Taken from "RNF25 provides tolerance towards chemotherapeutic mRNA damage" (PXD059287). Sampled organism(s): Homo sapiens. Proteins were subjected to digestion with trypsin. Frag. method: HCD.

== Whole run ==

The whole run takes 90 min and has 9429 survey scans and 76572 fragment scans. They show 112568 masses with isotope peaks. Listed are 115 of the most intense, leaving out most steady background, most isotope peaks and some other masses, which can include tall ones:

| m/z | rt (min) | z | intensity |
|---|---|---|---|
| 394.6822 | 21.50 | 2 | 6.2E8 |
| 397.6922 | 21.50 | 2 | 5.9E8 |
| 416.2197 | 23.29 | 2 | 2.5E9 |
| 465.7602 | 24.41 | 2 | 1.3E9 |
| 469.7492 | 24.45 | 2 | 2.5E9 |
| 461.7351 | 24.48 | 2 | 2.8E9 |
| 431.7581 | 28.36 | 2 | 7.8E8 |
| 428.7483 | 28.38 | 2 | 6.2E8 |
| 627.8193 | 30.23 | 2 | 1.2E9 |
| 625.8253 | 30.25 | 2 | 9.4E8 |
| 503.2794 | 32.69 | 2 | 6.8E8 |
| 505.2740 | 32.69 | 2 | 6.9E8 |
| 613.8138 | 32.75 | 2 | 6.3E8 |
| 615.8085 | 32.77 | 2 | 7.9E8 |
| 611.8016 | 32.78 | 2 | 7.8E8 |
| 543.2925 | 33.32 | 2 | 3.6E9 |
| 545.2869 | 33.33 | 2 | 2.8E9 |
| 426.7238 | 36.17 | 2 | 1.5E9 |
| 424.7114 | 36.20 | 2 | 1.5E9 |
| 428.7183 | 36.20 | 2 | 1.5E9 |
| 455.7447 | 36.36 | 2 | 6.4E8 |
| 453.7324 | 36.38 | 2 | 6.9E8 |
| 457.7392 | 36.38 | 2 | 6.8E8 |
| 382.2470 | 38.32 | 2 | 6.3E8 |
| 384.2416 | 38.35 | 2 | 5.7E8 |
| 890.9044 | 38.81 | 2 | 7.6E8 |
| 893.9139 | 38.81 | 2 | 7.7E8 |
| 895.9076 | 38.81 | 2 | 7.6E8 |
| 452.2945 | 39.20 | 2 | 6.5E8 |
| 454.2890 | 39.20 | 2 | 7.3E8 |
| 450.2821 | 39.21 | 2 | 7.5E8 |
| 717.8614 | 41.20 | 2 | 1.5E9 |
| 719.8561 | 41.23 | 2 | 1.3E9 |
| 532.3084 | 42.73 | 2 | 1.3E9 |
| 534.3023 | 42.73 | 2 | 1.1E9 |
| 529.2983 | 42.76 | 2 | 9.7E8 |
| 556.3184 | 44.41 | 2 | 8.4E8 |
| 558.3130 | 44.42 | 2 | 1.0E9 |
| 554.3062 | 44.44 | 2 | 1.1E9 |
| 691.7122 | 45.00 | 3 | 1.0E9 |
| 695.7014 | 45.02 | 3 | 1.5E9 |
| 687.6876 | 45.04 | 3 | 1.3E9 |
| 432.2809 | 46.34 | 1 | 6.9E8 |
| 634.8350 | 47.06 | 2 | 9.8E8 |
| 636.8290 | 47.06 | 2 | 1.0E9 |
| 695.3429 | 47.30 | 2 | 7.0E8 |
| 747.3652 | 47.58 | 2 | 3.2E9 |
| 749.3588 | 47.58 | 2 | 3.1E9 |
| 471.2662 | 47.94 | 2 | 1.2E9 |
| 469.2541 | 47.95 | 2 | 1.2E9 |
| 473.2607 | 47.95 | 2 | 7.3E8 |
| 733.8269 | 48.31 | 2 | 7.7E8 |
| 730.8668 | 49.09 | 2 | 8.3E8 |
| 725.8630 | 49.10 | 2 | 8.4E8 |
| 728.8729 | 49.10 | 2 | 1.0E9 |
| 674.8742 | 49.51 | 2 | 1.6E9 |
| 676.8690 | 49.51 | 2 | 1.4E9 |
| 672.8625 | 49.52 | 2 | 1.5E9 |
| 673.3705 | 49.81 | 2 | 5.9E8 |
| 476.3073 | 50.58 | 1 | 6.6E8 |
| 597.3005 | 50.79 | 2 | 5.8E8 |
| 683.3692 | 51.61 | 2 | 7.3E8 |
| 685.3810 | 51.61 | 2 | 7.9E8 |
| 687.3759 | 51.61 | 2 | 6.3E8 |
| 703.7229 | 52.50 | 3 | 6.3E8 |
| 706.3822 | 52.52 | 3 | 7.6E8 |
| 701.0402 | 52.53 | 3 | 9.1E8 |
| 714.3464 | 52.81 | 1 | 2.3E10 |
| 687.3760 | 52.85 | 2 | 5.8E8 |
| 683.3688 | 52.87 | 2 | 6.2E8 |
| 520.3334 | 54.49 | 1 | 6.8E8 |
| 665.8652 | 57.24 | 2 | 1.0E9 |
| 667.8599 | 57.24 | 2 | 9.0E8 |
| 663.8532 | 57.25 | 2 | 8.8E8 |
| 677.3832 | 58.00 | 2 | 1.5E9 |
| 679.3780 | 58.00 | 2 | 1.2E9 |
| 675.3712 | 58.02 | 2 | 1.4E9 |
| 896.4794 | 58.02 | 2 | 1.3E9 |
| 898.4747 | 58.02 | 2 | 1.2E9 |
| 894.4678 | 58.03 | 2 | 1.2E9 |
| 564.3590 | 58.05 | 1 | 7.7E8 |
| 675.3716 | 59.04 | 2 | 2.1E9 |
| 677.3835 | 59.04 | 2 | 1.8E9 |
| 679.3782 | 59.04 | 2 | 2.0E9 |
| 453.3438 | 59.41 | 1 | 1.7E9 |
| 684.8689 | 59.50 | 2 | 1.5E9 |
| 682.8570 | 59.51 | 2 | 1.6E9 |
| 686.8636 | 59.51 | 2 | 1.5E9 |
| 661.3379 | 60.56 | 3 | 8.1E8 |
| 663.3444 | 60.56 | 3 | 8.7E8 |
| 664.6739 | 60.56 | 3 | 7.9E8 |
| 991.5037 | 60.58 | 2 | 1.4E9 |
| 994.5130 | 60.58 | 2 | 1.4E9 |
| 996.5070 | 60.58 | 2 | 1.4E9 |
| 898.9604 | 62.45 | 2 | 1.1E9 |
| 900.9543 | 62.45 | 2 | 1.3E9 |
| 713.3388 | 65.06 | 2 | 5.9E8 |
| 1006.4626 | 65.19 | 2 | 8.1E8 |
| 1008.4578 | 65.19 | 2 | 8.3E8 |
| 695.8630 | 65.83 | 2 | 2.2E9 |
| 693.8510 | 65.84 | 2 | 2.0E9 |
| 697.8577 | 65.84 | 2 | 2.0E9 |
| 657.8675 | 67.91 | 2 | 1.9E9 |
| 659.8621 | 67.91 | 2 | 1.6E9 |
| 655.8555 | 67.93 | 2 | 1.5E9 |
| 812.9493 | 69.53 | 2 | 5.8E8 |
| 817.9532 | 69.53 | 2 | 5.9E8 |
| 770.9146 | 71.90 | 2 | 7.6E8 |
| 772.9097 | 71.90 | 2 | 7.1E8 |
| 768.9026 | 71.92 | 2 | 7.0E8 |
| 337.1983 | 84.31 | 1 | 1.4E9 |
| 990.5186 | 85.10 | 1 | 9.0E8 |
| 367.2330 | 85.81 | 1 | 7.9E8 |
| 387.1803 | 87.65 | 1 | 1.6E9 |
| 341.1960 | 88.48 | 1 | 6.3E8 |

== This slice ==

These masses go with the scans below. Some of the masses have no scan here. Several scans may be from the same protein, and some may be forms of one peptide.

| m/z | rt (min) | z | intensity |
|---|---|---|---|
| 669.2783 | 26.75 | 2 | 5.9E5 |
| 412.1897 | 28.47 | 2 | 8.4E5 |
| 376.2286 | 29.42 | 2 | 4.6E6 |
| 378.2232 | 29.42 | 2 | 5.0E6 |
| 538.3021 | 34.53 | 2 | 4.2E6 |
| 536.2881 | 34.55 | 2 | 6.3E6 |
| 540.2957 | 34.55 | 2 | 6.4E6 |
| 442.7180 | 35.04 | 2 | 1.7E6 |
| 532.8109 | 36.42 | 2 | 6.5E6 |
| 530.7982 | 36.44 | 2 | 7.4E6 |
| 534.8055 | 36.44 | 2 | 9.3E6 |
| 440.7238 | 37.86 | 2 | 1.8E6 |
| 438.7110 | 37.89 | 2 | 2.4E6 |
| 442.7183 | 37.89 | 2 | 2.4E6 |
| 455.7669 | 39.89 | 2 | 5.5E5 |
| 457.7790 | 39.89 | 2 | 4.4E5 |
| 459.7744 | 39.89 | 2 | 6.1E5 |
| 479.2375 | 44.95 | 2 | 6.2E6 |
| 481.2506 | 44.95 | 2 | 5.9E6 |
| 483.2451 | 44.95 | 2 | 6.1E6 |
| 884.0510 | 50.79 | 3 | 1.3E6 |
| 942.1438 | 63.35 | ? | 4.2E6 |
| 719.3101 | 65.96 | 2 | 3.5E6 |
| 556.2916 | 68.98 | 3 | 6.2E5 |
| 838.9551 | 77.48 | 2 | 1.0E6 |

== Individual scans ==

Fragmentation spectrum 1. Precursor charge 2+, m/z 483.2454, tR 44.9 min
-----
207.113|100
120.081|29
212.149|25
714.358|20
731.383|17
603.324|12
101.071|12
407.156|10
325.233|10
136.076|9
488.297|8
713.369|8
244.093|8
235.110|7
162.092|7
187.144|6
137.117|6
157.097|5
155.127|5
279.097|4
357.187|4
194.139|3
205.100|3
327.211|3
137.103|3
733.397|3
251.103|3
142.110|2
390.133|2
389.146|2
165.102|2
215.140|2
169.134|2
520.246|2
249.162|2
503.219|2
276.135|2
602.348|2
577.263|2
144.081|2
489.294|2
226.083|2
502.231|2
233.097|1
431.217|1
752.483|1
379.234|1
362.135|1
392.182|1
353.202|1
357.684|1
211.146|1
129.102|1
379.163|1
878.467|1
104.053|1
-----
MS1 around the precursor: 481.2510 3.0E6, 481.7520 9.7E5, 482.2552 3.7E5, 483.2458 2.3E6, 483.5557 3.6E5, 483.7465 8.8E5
Fragment assignments: 101.071 is imm(Q), 120.081 is imm(F), 136.076 is imm(Y), 137.117 is y_1-H2O, 155.127 is y_1, 194.139 is y_2-H2O, 207.113 is a_2, 212.149 is y_2, 235.110 is b_2, 244.093 is int(QD), 251.103 is int(DY-CO), 276.135 is int(FQ), 279.097 is int(DY), 325.233 is y_3, 357.187 is y_6-H2O++, 357.684 is y_6-NH3++, 392.182 is int(DYL), 407.156 is int(QDY), 431.217 is y_7-NH3++, 488.297 is y_4, 603.324 is y_5, 713.369 is y_6-H2O, 714.358 is y_6-NH3, 731.383 is y_6
Top candidate: SFQDYLGK(+8) (firm)

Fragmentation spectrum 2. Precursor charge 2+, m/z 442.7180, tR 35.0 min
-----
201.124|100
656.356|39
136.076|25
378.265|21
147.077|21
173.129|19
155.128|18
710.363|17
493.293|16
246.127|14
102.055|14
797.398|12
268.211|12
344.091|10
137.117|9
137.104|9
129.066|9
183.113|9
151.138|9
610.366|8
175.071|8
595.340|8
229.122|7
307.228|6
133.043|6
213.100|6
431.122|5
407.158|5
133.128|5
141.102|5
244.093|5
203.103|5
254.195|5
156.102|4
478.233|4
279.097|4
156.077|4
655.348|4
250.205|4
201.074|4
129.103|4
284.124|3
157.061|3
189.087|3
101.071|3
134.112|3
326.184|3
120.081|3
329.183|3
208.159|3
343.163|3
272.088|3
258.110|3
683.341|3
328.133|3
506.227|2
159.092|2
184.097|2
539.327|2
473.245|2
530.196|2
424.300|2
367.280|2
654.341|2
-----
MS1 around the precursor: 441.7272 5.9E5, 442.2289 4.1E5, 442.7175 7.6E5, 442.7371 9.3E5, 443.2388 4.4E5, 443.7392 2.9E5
Fragment assignments: 137.117 is y_1-H2O, 147.077 is a_2, 155.128 is y_1, 157.061 is b_2-H2O, 175.071 is b_2, 268.211 is y_2, 272.088 is b_3-H2O, 367.280 is y_3, 595.340 is y_4, 710.363 is y_5, 797.398 is y_6
Top candidate: SSDC[+125.0477]VIK[+8.0142] (good)

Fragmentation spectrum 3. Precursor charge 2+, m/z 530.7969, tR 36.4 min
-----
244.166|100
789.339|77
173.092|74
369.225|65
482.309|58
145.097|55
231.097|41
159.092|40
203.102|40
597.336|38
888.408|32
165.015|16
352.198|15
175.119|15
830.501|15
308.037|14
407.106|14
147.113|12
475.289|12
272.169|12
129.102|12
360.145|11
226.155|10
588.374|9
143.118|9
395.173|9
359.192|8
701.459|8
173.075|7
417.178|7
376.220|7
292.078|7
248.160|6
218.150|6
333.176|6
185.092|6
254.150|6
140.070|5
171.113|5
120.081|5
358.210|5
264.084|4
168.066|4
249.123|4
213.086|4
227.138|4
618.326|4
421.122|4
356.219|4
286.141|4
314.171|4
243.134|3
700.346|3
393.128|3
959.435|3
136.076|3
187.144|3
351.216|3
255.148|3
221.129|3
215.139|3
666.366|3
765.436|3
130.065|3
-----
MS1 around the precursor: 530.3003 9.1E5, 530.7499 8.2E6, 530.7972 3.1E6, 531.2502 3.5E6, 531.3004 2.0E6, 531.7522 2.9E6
Fragment assignments: 129.102 is y_1-H2O, 147.113 is y_1, 203.102 is a_2, 213.086 is b_2-H2O, 231.097 is b_2, 248.160 is y_2, 358.210 is y_3-H2O, 359.192 is y_3-NH3, 360.145 is b_3, 376.220 is y_3, 475.289 is y_4, 588.374 is y_5, 701.459 is y_6, 830.501 is y_7
Top candidate: TEELIVQTK (firm)

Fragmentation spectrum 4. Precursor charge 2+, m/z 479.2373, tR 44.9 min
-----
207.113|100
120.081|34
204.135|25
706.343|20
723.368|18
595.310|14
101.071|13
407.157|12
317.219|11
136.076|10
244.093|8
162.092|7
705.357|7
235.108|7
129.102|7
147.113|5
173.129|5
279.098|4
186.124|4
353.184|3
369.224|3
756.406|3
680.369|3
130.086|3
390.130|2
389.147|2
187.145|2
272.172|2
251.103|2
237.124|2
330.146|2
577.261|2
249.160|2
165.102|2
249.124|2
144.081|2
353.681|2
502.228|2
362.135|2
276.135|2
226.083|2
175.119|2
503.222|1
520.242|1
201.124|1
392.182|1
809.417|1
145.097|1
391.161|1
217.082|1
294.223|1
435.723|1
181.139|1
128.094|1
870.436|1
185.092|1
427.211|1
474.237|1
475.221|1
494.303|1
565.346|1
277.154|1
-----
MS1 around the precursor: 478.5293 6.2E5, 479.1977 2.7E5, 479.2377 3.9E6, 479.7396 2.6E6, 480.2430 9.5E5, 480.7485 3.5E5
Compared with scan 1, the neutral mass is about 8.02 Da lighter. The peaks in common include scan 1's b_2. Shifted by that mass: scan 1's y_1 to 147.113, y_2 to 204.135, y_3 to 317.219, y_5 to 595.310, y_6 to 723.368.
Fragment assignments: 101.071 is imm(Q), 120.081 is imm(F), 129.102 is y_1-H2O, 130.086 is y_1-NH3, 136.076 is imm(Y), 147.113 is y_1, 186.124 is y_2-H2O, 204.135 is y_2, 207.113 is a_2, 235.108 is b_2, 244.093 is int(QD), 249.160 is int(YL-CO), 251.103 is int(DY-CO), 276.135 is int(FQ), 277.154 is int(YL), 279.098 is int(DY), 317.219 is y_3, 353.184 is y_6-H2O++, 391.161 is int(FQD), 392.182 is int(DYL), 407.157 is int(QDY), 427.211 is y_7-NH3++, 435.723 is y_7++, 520.242 is int(QDYL), 595.310 is y_5, 705.357 is y_6-H2O, 706.343 is y_6-NH3, 723.368 is y_6, 870.436 is y_7
Top candidate: SFQDYLGK (firm)

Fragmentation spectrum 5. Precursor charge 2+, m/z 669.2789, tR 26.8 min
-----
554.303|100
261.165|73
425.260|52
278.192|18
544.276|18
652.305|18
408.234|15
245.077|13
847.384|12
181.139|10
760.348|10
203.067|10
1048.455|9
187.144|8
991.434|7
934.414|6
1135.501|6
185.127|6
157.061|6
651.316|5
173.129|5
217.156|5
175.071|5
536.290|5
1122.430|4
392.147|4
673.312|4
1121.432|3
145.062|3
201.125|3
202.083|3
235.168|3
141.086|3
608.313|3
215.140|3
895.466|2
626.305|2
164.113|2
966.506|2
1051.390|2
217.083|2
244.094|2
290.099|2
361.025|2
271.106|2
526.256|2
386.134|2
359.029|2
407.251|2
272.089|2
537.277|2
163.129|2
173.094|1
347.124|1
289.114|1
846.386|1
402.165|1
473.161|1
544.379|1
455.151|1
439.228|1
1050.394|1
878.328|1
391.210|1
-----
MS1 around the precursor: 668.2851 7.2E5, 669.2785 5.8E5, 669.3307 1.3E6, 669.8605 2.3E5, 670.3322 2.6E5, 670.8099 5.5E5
Fragment assignments: 175.071 is a_2, 185.127 is y_1, 202.083 is int(SGG), 203.067 is b_2, 272.089 is b_3-H2O, 289.114 is int(SGGS), 290.099 is b_3, 347.124 is b_4, 386.134 is b_5-H2O, 473.161 is b_6-H2O, 544.276 is y_4, 673.312 is y_5, 760.348 is y_6, 847.384 is y_7, 934.414 is y_8, 991.434 is y_9, 1048.455 is y_10, 1135.501 is y_11
Top candidate: SDSGGSSSEPFDR(+10) (firm)

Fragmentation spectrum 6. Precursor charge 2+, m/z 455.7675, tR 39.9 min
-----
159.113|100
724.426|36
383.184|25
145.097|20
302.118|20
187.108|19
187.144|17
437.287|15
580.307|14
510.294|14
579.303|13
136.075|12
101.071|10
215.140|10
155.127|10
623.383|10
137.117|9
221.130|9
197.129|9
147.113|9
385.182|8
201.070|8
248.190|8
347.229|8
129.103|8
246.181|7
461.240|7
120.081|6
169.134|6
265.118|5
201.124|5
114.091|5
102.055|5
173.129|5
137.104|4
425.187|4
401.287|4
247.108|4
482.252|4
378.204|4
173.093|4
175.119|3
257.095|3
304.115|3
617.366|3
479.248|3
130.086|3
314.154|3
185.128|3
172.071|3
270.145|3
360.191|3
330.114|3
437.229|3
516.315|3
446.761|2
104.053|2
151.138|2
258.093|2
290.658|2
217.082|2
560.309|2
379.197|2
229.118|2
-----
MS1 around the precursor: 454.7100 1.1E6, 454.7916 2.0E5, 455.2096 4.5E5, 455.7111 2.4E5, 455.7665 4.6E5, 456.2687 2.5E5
Fragment assignments: 129.103 is y_1-H2O, 130.086 is y_1-NH3, 136.075 is imm(Y), 147.113 is y_1, 159.113 is a_2, 187.108 is b_2, 246.181 is y_2, 270.145 is b_3-H2O, 347.229 is y_3, 360.191 is int(TLY-H2O), 378.204 is int(TLY), 446.761 is p-H2O++, 479.248 is int(TLYT), 510.294 is y_4, 623.383 is y_5, 724.426 is y_6
Top candidate: SVTLYTVK (firm)

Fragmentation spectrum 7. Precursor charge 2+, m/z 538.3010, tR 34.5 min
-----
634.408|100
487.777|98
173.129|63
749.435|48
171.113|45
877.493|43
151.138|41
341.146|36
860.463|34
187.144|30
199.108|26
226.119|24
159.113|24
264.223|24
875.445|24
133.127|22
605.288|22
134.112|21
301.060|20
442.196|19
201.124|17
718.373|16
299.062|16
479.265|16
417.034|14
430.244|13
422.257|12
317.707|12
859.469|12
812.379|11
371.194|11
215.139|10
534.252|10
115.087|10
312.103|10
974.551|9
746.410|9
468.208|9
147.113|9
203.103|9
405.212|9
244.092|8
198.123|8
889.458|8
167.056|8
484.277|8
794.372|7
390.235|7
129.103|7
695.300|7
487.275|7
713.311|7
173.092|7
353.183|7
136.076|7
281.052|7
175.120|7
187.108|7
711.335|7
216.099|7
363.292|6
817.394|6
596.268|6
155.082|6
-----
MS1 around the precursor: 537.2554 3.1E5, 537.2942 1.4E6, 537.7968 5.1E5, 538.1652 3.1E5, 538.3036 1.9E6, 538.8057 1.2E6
Fragment assignments: 133.127 is y_1-H2O, 134.112 is y_1-NH3, 151.138 is y_1, 159.113 is int(SV-CO), 171.113 is a_2, 187.108 is int(SV), 198.123 is int(PQ-CO), 199.108 is b_2, 216.099 is int(QD-CO), 226.119 is int(PQ), 244.092 is int(QD), 264.223 is y_2, 317.707 is y_6++, 341.146 is int(PQD), 363.292 is y_3, 371.194 is int(PSSV), 430.244 is y_8-H2O++, 442.196 is b_4, 479.265 is y_9-NH3++, 484.277 is int(PSSVL), 487.777 is y_9++, 634.408 is y_6, 695.300 is b_7-H2O, 713.311 is b_7, 749.435 is y_7, 794.372 is b_8-H2O, 812.379 is b_8, 860.463 is y_8-NH3, 877.493 is y_8, 974.551 is y_9
Top candidate: TPQDPSSVLK(+4) (firm)

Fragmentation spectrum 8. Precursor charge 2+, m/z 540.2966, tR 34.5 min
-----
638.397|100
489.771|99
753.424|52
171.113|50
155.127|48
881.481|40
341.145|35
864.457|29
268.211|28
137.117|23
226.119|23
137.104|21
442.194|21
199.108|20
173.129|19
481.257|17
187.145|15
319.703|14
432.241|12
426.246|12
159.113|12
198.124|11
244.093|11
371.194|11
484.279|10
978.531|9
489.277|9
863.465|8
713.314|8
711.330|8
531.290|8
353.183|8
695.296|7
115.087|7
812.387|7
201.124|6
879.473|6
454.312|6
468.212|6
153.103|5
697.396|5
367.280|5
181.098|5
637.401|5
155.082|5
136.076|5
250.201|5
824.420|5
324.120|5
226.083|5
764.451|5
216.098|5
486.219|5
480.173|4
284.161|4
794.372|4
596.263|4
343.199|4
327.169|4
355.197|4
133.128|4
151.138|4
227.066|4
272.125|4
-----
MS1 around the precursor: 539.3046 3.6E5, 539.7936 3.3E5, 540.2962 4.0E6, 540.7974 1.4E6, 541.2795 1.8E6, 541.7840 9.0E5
Against scan 7, the neutral mass is about 3.99 Da heavier. The peaks in common include scan 7's b_2, b_4, b_7 and b_8. Shifted by that mass, divided by the ion's charge: scan 7's y_1 to 155.127, y_2 to 268.211, y_3 to 367.280, y_6 to 638.397, y_6++ to 319.703.
Fragment assignments: 137.117 is y_1-H2O, 155.127 is y_1, 171.113 is a_2, 181.098 is b_2-H2O, 198.124 is int(PQ-CO), 199.108 is b_2, 216.098 is int(QD-CO), 226.119 is int(PQ), 244.093 is int(QD), 250.201 is y_2-H2O, 268.211 is y_2, 272.125 is int(PSS), 319.703 is y_6++, 327.169 is b_3, 341.145 is int(PQD), 367.280 is y_3, 371.194 is int(PSSV), 432.241 is y_8-H2O++, 442.194 is b_4, 454.312 is y_4, 481.257 is y_9-NH3++, 484.279 is int(PSSVL), 489.771 is y_9++, 531.290 is p-H2O++, 638.397 is y_6, 695.296 is b_7-H2O, 713.314 is b_7, 753.424 is y_7, 794.372 is b_8-H2O, 812.387 is b_8, 863.465 is y_8-H2O, 864.457 is y_8-NH3, 881.481 is y_8, 978.531 is y_9
Top candidate: TPQDPSSVLK(+8) (firm)

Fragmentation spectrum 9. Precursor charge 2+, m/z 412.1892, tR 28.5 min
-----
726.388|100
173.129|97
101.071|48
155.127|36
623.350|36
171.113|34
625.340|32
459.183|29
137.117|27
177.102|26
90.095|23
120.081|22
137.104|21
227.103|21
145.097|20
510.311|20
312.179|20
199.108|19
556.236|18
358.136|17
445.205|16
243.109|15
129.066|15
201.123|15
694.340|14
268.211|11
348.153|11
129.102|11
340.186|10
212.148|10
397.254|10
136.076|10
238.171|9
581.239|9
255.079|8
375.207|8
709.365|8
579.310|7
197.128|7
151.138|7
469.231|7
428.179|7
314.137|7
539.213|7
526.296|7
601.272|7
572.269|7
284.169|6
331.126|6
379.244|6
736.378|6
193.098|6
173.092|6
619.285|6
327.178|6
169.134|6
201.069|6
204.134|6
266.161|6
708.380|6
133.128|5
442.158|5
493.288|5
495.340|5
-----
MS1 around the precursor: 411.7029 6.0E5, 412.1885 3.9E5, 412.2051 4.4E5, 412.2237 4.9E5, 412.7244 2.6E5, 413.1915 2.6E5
Fragment assignments: 120.081 is imm(F), 136.076 is imm(Y), 137.117 is y_1-H2O, 155.127 is y_1, 177.102 is a_2, 212.148 is y_2, 327.178 is y_3, 601.272 is y_5-H2O, 619.285 is y_5
Top candidate: GFEYDGK(+8) (fair)

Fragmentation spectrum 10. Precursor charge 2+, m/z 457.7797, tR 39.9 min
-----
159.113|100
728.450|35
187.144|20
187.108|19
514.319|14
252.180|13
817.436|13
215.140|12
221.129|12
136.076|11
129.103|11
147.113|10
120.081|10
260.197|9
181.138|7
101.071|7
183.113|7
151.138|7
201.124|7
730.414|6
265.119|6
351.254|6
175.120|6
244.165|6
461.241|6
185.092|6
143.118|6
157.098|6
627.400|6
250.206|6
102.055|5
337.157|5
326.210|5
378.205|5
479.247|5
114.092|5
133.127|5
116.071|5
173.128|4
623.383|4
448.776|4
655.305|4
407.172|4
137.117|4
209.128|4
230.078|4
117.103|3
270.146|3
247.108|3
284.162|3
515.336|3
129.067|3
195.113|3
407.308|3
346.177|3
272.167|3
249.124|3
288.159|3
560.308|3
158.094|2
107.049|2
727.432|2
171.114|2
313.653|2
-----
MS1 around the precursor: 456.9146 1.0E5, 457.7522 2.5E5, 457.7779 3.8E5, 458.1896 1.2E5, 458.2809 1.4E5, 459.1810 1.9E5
Compared with scan 6, this peptide measures about 4.02 Da heavier. Recurring here: that scan's b_2. Moved by the same mass: that scan's y_1 to 151.138, y_2 to 250.206, y_3 to 351.254, y_4 to 514.319, y_5 to 627.400.
Fragment assignments: 133.127 is y_1-H2O, 136.076 is imm(Y), 151.138 is y_1, 159.113 is a_2, 173.128 is int(VT-CO), 183.113 is int(VT-H2O), 187.108 is b_2, 187.144 is int(TL-CO), 201.124 is int(VT), 215.140 is int(TL), 247.108 is int(YT-H2O), 250.206 is y_2, 265.119 is int(YT), 270.146 is b_3-H2O, 288.159 is b_3, 351.254 is y_3, 378.205 is int(TLY), 448.776 is p-H2O++, 479.247 is int(TLYT), 514.319 is y_4, 627.400 is y_5, 728.450 is y_6
Top candidate: SVTLYTVK(+4) (firm)

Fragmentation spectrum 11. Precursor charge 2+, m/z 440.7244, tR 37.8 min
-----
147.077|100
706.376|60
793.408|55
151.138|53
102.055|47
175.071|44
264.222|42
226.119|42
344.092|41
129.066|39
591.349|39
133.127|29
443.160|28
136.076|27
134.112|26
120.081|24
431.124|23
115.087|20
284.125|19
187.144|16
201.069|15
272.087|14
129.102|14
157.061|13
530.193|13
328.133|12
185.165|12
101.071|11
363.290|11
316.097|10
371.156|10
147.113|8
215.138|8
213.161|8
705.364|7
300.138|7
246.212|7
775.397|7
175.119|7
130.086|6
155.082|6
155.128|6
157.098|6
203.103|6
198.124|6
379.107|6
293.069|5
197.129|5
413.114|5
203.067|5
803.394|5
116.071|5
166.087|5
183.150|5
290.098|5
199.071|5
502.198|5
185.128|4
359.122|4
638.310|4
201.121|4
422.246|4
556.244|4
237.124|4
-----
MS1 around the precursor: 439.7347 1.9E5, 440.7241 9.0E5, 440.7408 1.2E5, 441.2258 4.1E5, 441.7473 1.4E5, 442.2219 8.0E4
Compared with scan 2, this peptide measures about 3.99 Da lighter. The peaks in common include scan 2's b_2. Moved by the same mass: that scan's y_1 to 151.138, y_2 to 264.222, y_3 to 363.290, y_4 to 591.349, y_5 to 706.376.
Fragment assignments: 133.127 is y_1-H2O, 134.112 is y_1-NH3, 147.077 is a_2, 151.138 is y_1, 157.061 is b_2-H2O, 175.071 is b_2, 185.165 is int(VI-CO), 203.067 is int(SD), 213.161 is int(VI), 246.212 is y_2-H2O, 264.222 is y_2, 272.087 is b_3-H2O, 290.098 is b_3, 300.138 is int(C[+125.0477]V-CO), 316.097 is int(DC[+125.0477]-CO), 328.133 is int(C[+125.0477]V), 344.092 is int(DC[+125.0477]), 363.290 is y_3, 413.114 is int(SDC[+125.0477]-H2O), 431.124 is int(SDC[+125.0477]), 443.160 is int(DC[+125.0477]V), 530.193 is int(SDC[+125.0477]V), 556.244 is int(DC[+125.0477]VI), 591.349 is y_4, 706.376 is y_5, 775.397 is y_6-H2O, 793.408 is y_6
Top candidate: SSDC[+125.0477]VIK[+4.0251] (good)

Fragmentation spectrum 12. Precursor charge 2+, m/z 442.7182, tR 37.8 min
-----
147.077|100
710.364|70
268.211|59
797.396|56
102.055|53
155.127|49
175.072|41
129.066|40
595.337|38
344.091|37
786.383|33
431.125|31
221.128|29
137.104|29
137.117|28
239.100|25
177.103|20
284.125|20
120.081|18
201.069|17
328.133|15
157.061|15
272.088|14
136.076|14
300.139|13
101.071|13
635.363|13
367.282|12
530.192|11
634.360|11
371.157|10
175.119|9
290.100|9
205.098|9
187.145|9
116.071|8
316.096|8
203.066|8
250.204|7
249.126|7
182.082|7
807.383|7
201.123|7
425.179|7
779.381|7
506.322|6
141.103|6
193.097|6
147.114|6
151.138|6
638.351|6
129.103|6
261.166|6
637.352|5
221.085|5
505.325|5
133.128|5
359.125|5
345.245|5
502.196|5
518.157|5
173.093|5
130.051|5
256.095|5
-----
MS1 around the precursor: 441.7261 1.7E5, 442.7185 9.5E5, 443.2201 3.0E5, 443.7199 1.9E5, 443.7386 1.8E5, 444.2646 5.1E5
The same precursor as scan 2, but 3 min later. Shared peaks include that scan's b_2, y_1, y_2, y_3, y_4, y_5 and y_6.
Fragment assignments: 137.117 is y_1-H2O, 147.077 is a_2, 155.127 is y_1, 157.061 is b_2-H2O, 175.072 is b_2, 203.066 is int(SD), 268.211 is y_2, 272.088 is b_3-H2O, 290.100 is b_3, 300.139 is int(C[+125.0477]V-CO), 316.096 is int(DC[+125.0477]-CO), 328.133 is int(C[+125.0477]V), 344.091 is int(DC[+125.0477]), 367.282 is y_3, 431.125 is int(SDC[+125.0477]), 518.157 is b_4, 530.192 is int(SDC[+125.0477]V), 595.337 is y_4, 710.364 is y_5, 779.381 is y_6-H2O, 797.396 is y_6
Top candidate: SSDC[+125.0477]VIK[+8.0142] (good)

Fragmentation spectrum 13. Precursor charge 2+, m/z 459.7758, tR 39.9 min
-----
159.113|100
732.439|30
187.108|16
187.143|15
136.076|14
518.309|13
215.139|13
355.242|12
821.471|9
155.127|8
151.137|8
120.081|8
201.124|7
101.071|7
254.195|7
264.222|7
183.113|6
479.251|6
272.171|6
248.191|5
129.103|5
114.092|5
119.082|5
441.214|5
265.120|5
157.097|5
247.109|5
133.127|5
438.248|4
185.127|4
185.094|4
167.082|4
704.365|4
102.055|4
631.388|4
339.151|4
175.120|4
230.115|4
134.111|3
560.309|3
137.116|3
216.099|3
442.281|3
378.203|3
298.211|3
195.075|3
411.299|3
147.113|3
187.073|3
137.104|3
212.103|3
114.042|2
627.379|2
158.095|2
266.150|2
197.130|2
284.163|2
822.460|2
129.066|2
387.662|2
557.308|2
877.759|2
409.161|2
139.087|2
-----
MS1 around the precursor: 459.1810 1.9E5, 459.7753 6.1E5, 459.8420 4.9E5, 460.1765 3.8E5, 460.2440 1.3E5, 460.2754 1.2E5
Relative to scan 6, this peptide measures about 8.02 Da heavier. Recurring here: that scan's b_2. Moved by the same mass: scan 6's y_1 to 155.127, y_2 to 254.195, y_3 to 355.242, y_4 to 518.309, y_5 to 631.388.
Fragment assignments: 136.076 is imm(Y), 137.116 is y_1-H2O, 155.127 is y_1, 159.113 is a_2, 183.113 is int(VT-H2O), 187.108 is b_2, 187.143 is int(TL-CO), 197.130 is int(TL-H2O), 201.124 is int(VT), 215.139 is int(TL), 247.109 is int(YT-H2O), 254.195 is y_2, 265.120 is int(YT), 355.242 is y_3, 378.203 is int(TLY), 479.251 is int(TLYT), 518.309 is y_4, 631.388 is y_5, 732.439 is y_6
Top candidate: SVTLYTVK(+8) (firm)

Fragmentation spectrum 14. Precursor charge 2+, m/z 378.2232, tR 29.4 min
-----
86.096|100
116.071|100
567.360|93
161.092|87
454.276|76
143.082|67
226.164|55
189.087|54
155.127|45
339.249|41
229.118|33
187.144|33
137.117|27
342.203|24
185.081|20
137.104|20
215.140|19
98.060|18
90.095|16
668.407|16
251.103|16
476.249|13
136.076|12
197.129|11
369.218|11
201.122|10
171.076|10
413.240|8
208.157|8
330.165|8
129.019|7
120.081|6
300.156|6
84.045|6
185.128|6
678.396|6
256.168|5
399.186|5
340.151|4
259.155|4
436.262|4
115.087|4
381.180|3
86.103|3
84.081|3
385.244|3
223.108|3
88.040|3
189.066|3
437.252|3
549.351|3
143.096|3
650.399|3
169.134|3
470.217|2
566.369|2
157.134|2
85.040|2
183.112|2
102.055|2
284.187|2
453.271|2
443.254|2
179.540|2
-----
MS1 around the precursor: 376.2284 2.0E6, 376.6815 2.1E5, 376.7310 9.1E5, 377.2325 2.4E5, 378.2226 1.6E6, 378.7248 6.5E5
Fragment assignments: 86.096 is imm(L/I), 88.040 is imm(D), 137.117 is y_1-H2O, 155.127 is y_1, 157.134 is int(LA-CO), 161.092 is a_2, 171.076 is b_2-H2O, 185.128 is int(LA), 187.144 is int(TI-CO), 189.087 is b_2, 197.129 is int(TI-H2O), 201.122 is int(ID-CO), 215.140 is int(TI), 226.164 is y_2, 229.118 is int(ID), 284.187 is y_5++, 300.156 is int(DLA), 330.165 is int(TID), 339.249 is y_3, 342.203 is int(IDL), 369.218 is p-H2O++, 399.186 is b_4-H2O, 413.240 is int(IDLA), 436.262 is y_4-H2O, 437.252 is y_4-NH3, 443.254 is int(TIDL), 454.276 is y_4, 549.351 is y_5-H2O, 567.360 is y_5, 650.399 is y_6-H2O, 668.407 is y_6
Top candidate: STIDLAK(+8) (firm)

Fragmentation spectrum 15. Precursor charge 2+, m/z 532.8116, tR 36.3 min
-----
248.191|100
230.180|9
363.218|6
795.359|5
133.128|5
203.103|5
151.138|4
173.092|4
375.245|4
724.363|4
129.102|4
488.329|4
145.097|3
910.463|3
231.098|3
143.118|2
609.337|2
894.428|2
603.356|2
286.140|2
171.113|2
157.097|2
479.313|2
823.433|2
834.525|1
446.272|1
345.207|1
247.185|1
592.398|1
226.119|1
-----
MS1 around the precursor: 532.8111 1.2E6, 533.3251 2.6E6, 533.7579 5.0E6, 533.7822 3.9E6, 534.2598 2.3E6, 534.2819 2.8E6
Compared with scan 3, this peptide measures about 4.03 Da heavier. The peaks in common include scan 3's b_2. Shifted by that mass: scan 3's y_1 to 151.138, y_4 to 479.313, y_5 to 592.398, y_7 to 834.525.
Fragment assignments: 133.128 is y_1-H2O, 151.138 is y_1, 203.103 is a_2, 231.098 is b_2, 363.218 is y_3-NH3, 479.313 is y_4, 592.398 is y_5, 834.525 is y_7
Top candidate: TEELIVQTK(+4) (good)

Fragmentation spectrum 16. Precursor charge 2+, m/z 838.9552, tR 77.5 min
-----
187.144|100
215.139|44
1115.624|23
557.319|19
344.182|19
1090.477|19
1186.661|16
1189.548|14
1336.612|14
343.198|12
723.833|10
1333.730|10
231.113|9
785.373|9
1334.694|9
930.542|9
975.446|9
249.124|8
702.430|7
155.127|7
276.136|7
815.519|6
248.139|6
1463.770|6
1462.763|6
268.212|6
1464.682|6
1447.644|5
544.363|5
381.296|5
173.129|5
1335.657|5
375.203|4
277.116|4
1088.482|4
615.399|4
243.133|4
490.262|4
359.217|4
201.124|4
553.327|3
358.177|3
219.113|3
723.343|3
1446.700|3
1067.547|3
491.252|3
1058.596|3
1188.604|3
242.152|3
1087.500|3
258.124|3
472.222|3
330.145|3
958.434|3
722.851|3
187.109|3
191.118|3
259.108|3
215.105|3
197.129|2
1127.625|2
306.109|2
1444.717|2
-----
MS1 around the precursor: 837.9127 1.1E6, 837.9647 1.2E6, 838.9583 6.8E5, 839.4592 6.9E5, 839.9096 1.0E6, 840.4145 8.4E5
Fragment assignments: 155.127 is y_1, 173.129 is int(LS-CO), 187.144 is a_2, 191.118 is int(FA-CO), 197.129 is b_2-H2O, 201.124 is int(LS), 215.139 is b_2, 219.113 is int(FA), 243.133 is int(LE), 268.212 is y_2, 276.136 is int(FAG), 344.182 is b_3, 381.296 is y_3, 491.252 is b_4, 544.363 is y_4, 615.399 is y_5, 702.430 is y_6, 815.519 is y_7, 930.542 is y_8, 1058.596 is y_9, 1115.624 is y_10, 1186.661 is y_11, 1333.730 is y_12, 1462.763 is y_13, 1463.770 is y_13 isotope
Top candidate: TLEFAGQDLSAYLLK(+8) (firm)

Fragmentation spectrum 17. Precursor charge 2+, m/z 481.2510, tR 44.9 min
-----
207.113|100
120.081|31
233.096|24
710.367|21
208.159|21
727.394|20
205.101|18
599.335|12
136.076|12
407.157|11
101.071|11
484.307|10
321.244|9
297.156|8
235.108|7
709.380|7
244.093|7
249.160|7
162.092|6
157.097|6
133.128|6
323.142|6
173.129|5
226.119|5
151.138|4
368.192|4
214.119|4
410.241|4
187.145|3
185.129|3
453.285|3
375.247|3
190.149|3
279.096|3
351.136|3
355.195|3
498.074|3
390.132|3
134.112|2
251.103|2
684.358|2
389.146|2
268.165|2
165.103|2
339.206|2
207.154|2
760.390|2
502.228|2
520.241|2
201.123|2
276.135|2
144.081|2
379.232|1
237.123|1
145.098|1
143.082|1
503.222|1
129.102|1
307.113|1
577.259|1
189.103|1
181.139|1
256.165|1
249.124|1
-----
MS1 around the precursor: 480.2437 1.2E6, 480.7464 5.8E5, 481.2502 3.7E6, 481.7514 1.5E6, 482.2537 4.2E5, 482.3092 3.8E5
Compared with scan 4, the neutral mass is about 4.03 Da heavier. Recurring here: that scan's b_2. Moved by the same mass: that scan's y_1 to 151.138, y_2 to 208.159, y_3 to 321.244, y_5 to 599.335, y_6 to 727.394.
Fragment assignments: 101.071 is imm(Q), 120.081 is imm(F), 133.128 is y_1-H2O, 134.112 is y_1-NH3, 136.076 is imm(Y), 151.138 is y_1, 190.149 is y_2-H2O, 207.113 is a_2, 208.159 is y_2, 235.108 is b_2, 244.093 is int(QD), 251.103 is int(DY-CO), 276.135 is int(FQ), 279.096 is int(DY), 321.244 is y_3, 355.195 is y_6-H2O++, 407.157 is int(QDY), 484.307 is y_4, 520.241 is int(QDYL), 599.335 is y_5, 709.380 is y_6-H2O, 710.367 is y_6-NH3, 727.394 is y_6
Top candidate: SFQDYLGK(+4) (firm)

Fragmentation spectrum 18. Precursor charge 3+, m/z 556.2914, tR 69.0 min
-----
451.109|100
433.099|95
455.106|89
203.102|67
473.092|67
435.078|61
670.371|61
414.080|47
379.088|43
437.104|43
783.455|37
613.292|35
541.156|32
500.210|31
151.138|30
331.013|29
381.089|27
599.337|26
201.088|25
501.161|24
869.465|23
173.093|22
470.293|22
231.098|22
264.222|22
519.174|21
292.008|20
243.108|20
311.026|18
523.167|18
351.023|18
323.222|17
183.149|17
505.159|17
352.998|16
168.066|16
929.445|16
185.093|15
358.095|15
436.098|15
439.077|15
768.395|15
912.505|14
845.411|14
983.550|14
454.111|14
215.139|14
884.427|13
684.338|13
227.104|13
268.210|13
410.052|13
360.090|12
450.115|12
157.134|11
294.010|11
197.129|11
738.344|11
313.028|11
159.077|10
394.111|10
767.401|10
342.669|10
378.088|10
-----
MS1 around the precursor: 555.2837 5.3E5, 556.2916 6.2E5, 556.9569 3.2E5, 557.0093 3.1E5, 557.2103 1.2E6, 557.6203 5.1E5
Fragment assignments: 151.138 is y_1, 243.108 is b_2, 323.222 is y_3, 470.293 is y_4, 500.210 is b_4, 599.337 is y_5, 613.292 is b_5, 670.371 is y_6, 684.338 is b_6, 738.344 is b_7-NH3, 768.395 is y_14-NH3++, 783.455 is y_7, 884.427 is b_8, 912.505 is y_8, 983.550 is y_9
Top candidate: NQEQLAAELAEFTAK(+4) (firm)

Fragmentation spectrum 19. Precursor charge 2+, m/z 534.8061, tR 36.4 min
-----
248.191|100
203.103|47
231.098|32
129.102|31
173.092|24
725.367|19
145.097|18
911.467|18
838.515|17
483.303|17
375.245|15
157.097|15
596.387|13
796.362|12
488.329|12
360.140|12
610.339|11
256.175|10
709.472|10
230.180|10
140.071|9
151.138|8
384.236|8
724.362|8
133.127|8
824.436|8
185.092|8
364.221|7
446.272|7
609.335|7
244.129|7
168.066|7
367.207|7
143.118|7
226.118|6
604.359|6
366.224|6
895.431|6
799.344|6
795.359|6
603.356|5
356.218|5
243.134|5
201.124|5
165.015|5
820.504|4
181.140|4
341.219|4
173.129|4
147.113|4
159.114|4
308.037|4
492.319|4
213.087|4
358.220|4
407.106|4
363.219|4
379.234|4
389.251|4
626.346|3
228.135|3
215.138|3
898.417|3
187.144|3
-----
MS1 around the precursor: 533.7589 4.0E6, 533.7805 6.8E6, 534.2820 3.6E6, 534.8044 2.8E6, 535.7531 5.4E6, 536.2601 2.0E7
Compared with scan 3, this peptide measures about 8.02 Da heavier. Recurring here: that scan's b_2 and b_3. Moved by the same mass: that scan's y_2 to 256.175, y_3 to 384.236, y_4 to 483.303, y_5 to 596.387, y_6 to 709.472.
Fragment assignments: 203.103 is a_2, 213.087 is b_2-H2O, 231.098 is b_2, 256.175 is y_2, 341.219 is int(IVQ), 356.218 is int(ELI), 360.140 is b_3, 366.224 is y_3-H2O, 367.207 is y_3-NH3, 384.236 is y_3, 483.303 is y_4, 596.387 is y_5, 709.472 is y_6, 820.504 is y_7-H2O, 838.515 is y_7
Top candidate: TEELIVQTK(+8) (firm)

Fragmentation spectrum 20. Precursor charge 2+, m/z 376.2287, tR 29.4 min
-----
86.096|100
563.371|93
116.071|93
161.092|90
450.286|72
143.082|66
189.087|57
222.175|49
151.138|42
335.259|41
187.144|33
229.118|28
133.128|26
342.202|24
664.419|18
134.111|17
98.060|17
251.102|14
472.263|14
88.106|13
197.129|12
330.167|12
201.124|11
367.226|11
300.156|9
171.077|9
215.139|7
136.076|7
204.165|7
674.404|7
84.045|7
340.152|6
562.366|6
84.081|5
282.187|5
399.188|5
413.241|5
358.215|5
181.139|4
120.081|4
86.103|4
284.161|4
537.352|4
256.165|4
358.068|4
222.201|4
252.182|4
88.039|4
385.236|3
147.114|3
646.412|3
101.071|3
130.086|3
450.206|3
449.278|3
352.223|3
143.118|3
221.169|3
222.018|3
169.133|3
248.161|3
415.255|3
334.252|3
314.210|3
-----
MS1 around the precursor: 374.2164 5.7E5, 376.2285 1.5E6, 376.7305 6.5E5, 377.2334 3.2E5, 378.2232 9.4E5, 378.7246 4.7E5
Against scan 14, this peptide measures about 3.99 Da lighter. Recurring here: that scan's b_2. Shifted by that mass: scan 14's y_1 to 151.138, y_2 to 222.175, y_3 to 335.259, y_4 to 450.286, y_5 to 563.371.
Fragment assignments: 86.096 is imm(L/I), 88.039 is imm(D), 133.128 is y_1-H2O, 134.111 is y_1-NH3, 151.138 is y_1, 161.092 is a_2, 171.077 is b_2-H2O, 187.144 is int(TI-CO), 189.087 is b_2, 197.129 is int(TI-H2O), 201.124 is int(ID-CO), 204.165 is y_2-H2O, 215.139 is int(TI), 222.175 is y_2, 229.118 is int(ID), 282.187 is y_5++, 284.161 is b_3-H2O, 300.156 is int(DLA), 330.167 is int(TID), 335.259 is y_3, 342.202 is int(IDL), 367.226 is p-H2O++, 399.188 is b_4-H2O, 413.241 is int(IDLA), 450.286 is y_4, 563.371 is y_5, 646.412 is y_6-H2O, 664.419 is y_6
Top candidate: STIDLAK(+4) (firm)

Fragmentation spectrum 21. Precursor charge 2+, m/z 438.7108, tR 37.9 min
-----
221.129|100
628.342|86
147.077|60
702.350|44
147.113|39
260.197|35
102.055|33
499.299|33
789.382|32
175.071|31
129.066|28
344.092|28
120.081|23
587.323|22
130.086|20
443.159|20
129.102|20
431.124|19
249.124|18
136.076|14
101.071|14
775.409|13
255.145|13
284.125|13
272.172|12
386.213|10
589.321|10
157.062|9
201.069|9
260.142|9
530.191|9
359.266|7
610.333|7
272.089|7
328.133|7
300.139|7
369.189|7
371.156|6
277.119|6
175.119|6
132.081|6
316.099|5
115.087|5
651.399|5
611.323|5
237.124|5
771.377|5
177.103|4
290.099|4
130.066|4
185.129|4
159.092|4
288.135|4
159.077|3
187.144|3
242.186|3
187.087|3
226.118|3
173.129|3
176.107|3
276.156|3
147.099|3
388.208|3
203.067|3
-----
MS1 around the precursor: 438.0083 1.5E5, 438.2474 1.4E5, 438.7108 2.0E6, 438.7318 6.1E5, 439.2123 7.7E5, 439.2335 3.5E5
Against scan 11, the neutral mass is about 4.03 Da lighter. The peaks in common include that scan's b_2 and b_3. Moved by the same mass: scan 11's y_1 to 147.113, y_2 to 260.197, y_3 to 359.266, y_4 to 587.323, y_5 to 702.350.
Fragment assignments: 129.102 is y_1-H2O, 130.086 is y_1-NH3, 147.077 is a_2, 147.113 is y_1, 157.062 is b_2-H2O, 175.071 is b_2, 242.186 is y_2-H2O, 260.197 is y_2, 272.089 is b_3-H2O, 290.099 is b_3, 359.266 is y_3, 431.124 is int(SDC[+125.0477]), 443.159 is int(DC[+125.0477]V), 530.191 is int(SDC[+125.0477]V), 587.323 is y_4, 702.350 is y_5, 771.377 is y_6-H2O, 789.382 is y_6
Top candidate: SSDC[+125.0477]VIK (good)
Probably mixed in: TFEINPR (2+, m/z 438.73): 175.119 is y_1, 249.124 is b_2, 272.172 is y_2, 386.213 is y_3, 499.299 is y_4, 628.342 is y_5, 775.409 is y_6

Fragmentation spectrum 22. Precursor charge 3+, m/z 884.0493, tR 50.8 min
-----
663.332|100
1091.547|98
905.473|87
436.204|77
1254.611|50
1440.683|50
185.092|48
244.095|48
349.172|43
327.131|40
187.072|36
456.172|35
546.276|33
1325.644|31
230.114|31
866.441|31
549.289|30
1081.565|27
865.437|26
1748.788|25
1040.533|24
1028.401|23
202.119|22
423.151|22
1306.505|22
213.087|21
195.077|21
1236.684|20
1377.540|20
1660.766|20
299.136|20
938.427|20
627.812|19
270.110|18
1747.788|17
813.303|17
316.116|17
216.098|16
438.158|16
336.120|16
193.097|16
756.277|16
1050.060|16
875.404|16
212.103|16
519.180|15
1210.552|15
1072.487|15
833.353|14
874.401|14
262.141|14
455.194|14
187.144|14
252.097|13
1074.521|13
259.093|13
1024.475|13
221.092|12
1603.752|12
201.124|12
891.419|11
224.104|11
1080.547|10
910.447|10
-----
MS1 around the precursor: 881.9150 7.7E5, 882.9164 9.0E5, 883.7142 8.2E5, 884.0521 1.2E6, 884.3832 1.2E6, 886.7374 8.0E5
Fragment assignments: 187.072 is int(GE), 193.097 is int(GY-CO), 201.124 is int(LS), 202.119 is a_2, 212.103 is b_2-H2O, 213.087 is b_2-NH3, 216.098 is int(TGG), 221.092 is int(GY), 230.114 is b_2, 244.095 is int(GGE), 259.093 is int(EE), 262.141 is y_2, 270.110 is b_3-NH3, 316.116 is int(GEE), 327.131 is b_4-NH3, 336.120 is int(GYD), 349.172 is y_3, 423.151 is int(SGYD), 436.204 is y_4, 455.194 is b_5-H2O, 456.172 is b_5-NH3, 546.276 is y_8++, 549.289 is y_5, 627.812 is y_9++, 663.332 is y_6, 756.277 is b_8-H2O, 813.303 is b_9-H2O, 874.401 is y_14++, 905.473 is y_7, 938.427 is y_16++, 1028.401 is b_12-H2O, 1074.521 is y_8-NH3, 1091.547 is y_8, 1254.611 is y_9, 1306.505 is b_14-H2O, 1325.644 is y_10, 1377.540 is b_15-H2O, 1440.683 is y_11, 1603.752 is y_12, 1660.766 is y_13, 1747.788 is y_14, 1748.788 is y_14 isotope
Top candidate: QTGGEEGDGASGYDAYWK(gg)NLSSDK isolated at M+1 (firm)

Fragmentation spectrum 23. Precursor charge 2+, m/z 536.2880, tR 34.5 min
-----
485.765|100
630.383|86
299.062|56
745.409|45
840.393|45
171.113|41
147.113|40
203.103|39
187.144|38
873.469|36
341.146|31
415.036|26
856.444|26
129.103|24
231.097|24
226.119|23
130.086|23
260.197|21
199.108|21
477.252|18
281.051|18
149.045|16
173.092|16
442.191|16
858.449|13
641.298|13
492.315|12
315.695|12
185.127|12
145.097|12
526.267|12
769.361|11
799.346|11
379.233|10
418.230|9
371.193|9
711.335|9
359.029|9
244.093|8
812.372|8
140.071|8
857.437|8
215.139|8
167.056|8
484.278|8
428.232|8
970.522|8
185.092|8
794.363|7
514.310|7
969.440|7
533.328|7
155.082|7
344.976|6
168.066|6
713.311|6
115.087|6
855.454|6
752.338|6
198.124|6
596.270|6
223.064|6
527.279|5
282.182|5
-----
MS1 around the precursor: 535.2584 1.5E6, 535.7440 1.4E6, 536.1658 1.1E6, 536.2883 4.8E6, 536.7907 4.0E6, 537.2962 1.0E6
Compared with scan 7, the neutral mass is about 4.03 Da lighter. Shared peaks include that scan's b_2, b_4, b_7 and b_8. Moved by the same mass, divided by the ion's charge: scan 7's y_1 to 147.113, y_2 to 260.197, y_6 to 630.383, y_6++ to 315.695, y_7 to 745.409.
Fragment assignments: 129.103 is y_1-H2O, 130.086 is y_1-NH3, 147.113 is y_1, 171.113 is a_2, 185.092 is int(PS), 198.124 is int(PQ-CO), 199.108 is b_2, 226.119 is int(PQ), 244.093 is int(QD), 260.197 is y_2, 315.695 is y_6++, 341.146 is int(PQD), 371.193 is int(PSSV), 428.232 is y_8-H2O++, 442.191 is b_4, 477.252 is y_9-NH3++, 484.278 is int(PSSVL), 485.765 is y_9++, 527.279 is p-H2O++, 533.328 is y_5, 630.383 is y_6, 713.311 is b_7, 745.409 is y_7, 794.363 is b_8-H2O, 812.372 is b_8, 855.454 is y_8-H2O, 856.444 is y_8-NH3, 873.469 is y_8, 970.522 is y_9
Top candidate: TPQDPSSVLK (firm)

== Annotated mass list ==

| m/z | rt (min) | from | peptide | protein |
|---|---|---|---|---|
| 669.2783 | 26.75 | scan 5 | SDSGGSSSEPFDR(+10) | PRRC2A |
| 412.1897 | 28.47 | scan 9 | GFEYDGK(+8) (uncertain) | NLN, if the peptide is right |
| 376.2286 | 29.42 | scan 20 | STIDLAK(+4) | ZNF330 |
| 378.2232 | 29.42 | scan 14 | STIDLAK(+8) | ZNF330 |
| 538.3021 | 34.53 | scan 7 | TPQDPSSVLK(+4) | GNL1 |
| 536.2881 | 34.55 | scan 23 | TPQDPSSVLK | GNL1 |
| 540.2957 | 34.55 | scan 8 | TPQDPSSVLK(+8) | GNL1 |
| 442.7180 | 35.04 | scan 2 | SSDC[+125.0477]VIK[+8.0142] | ZNF330 |
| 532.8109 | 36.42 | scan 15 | TEELIVQTK(+4) | NLN |
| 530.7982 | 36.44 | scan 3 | TEELIVQTK | NLN |
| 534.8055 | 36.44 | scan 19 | TEELIVQTK(+8) | NLN |
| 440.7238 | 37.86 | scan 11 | SSDC[+125.0477]VIK[+4.0251] | ZNF330 |
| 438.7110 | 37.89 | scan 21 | SSDC[+125.0477]VIK | ZNF330 |
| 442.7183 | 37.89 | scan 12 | SSDC[+125.0477]VIK[+8.0142] | ZNF330 |
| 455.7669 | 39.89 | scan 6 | SVTLYTVK | NLN |
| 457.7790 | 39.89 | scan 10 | SVTLYTVK(+4) | NLN |
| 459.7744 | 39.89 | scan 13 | SVTLYTVK(+8) | NLN |
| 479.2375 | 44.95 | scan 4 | SFQDYLGK | GNL1 |
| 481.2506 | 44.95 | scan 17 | SFQDYLGK(+4) | GNL1 |
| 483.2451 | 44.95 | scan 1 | SFQDYLGK(+8) | GNL1 |
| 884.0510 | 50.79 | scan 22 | QTGGEEGDGASGYDAYWK(gg)NLSSDK isolated at M+1 | ZNF330 |
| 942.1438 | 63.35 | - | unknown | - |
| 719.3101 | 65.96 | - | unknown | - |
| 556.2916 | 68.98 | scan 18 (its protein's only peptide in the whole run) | NQEQLAAELAEFTAK(+4) | RDX (rests on one peptide) |
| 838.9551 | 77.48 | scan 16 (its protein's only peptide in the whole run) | TLEFAGQDLSAYLLK(+8) | ACTL8 (rests on one peptide) |

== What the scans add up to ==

- Scans 1, 4, 7, 8, 17 and 23: 2 peptides of Guanine nucleotide-binding protein-like 1 (GNL1, P36915). These scans cover residues 151-158 and 263-272 of its 607 residues.
- Scans 2, 11, 12, 14, 20, 21 and 22: 3 peptides of Zinc finger protein 330 (ZNF330, Q9Y3S2). These scans cover residues 27-33, 79-85 and 238-261 of its 320 residues.
- Scans 3, 6, 10, 13, 15 and 19: 2 peptides of Neurolysin, mitochondrial (NLN, Q9BYT8). These scans cover residues 61-69 and 417-424 of its 704 residues. Scan 9 may belong here too.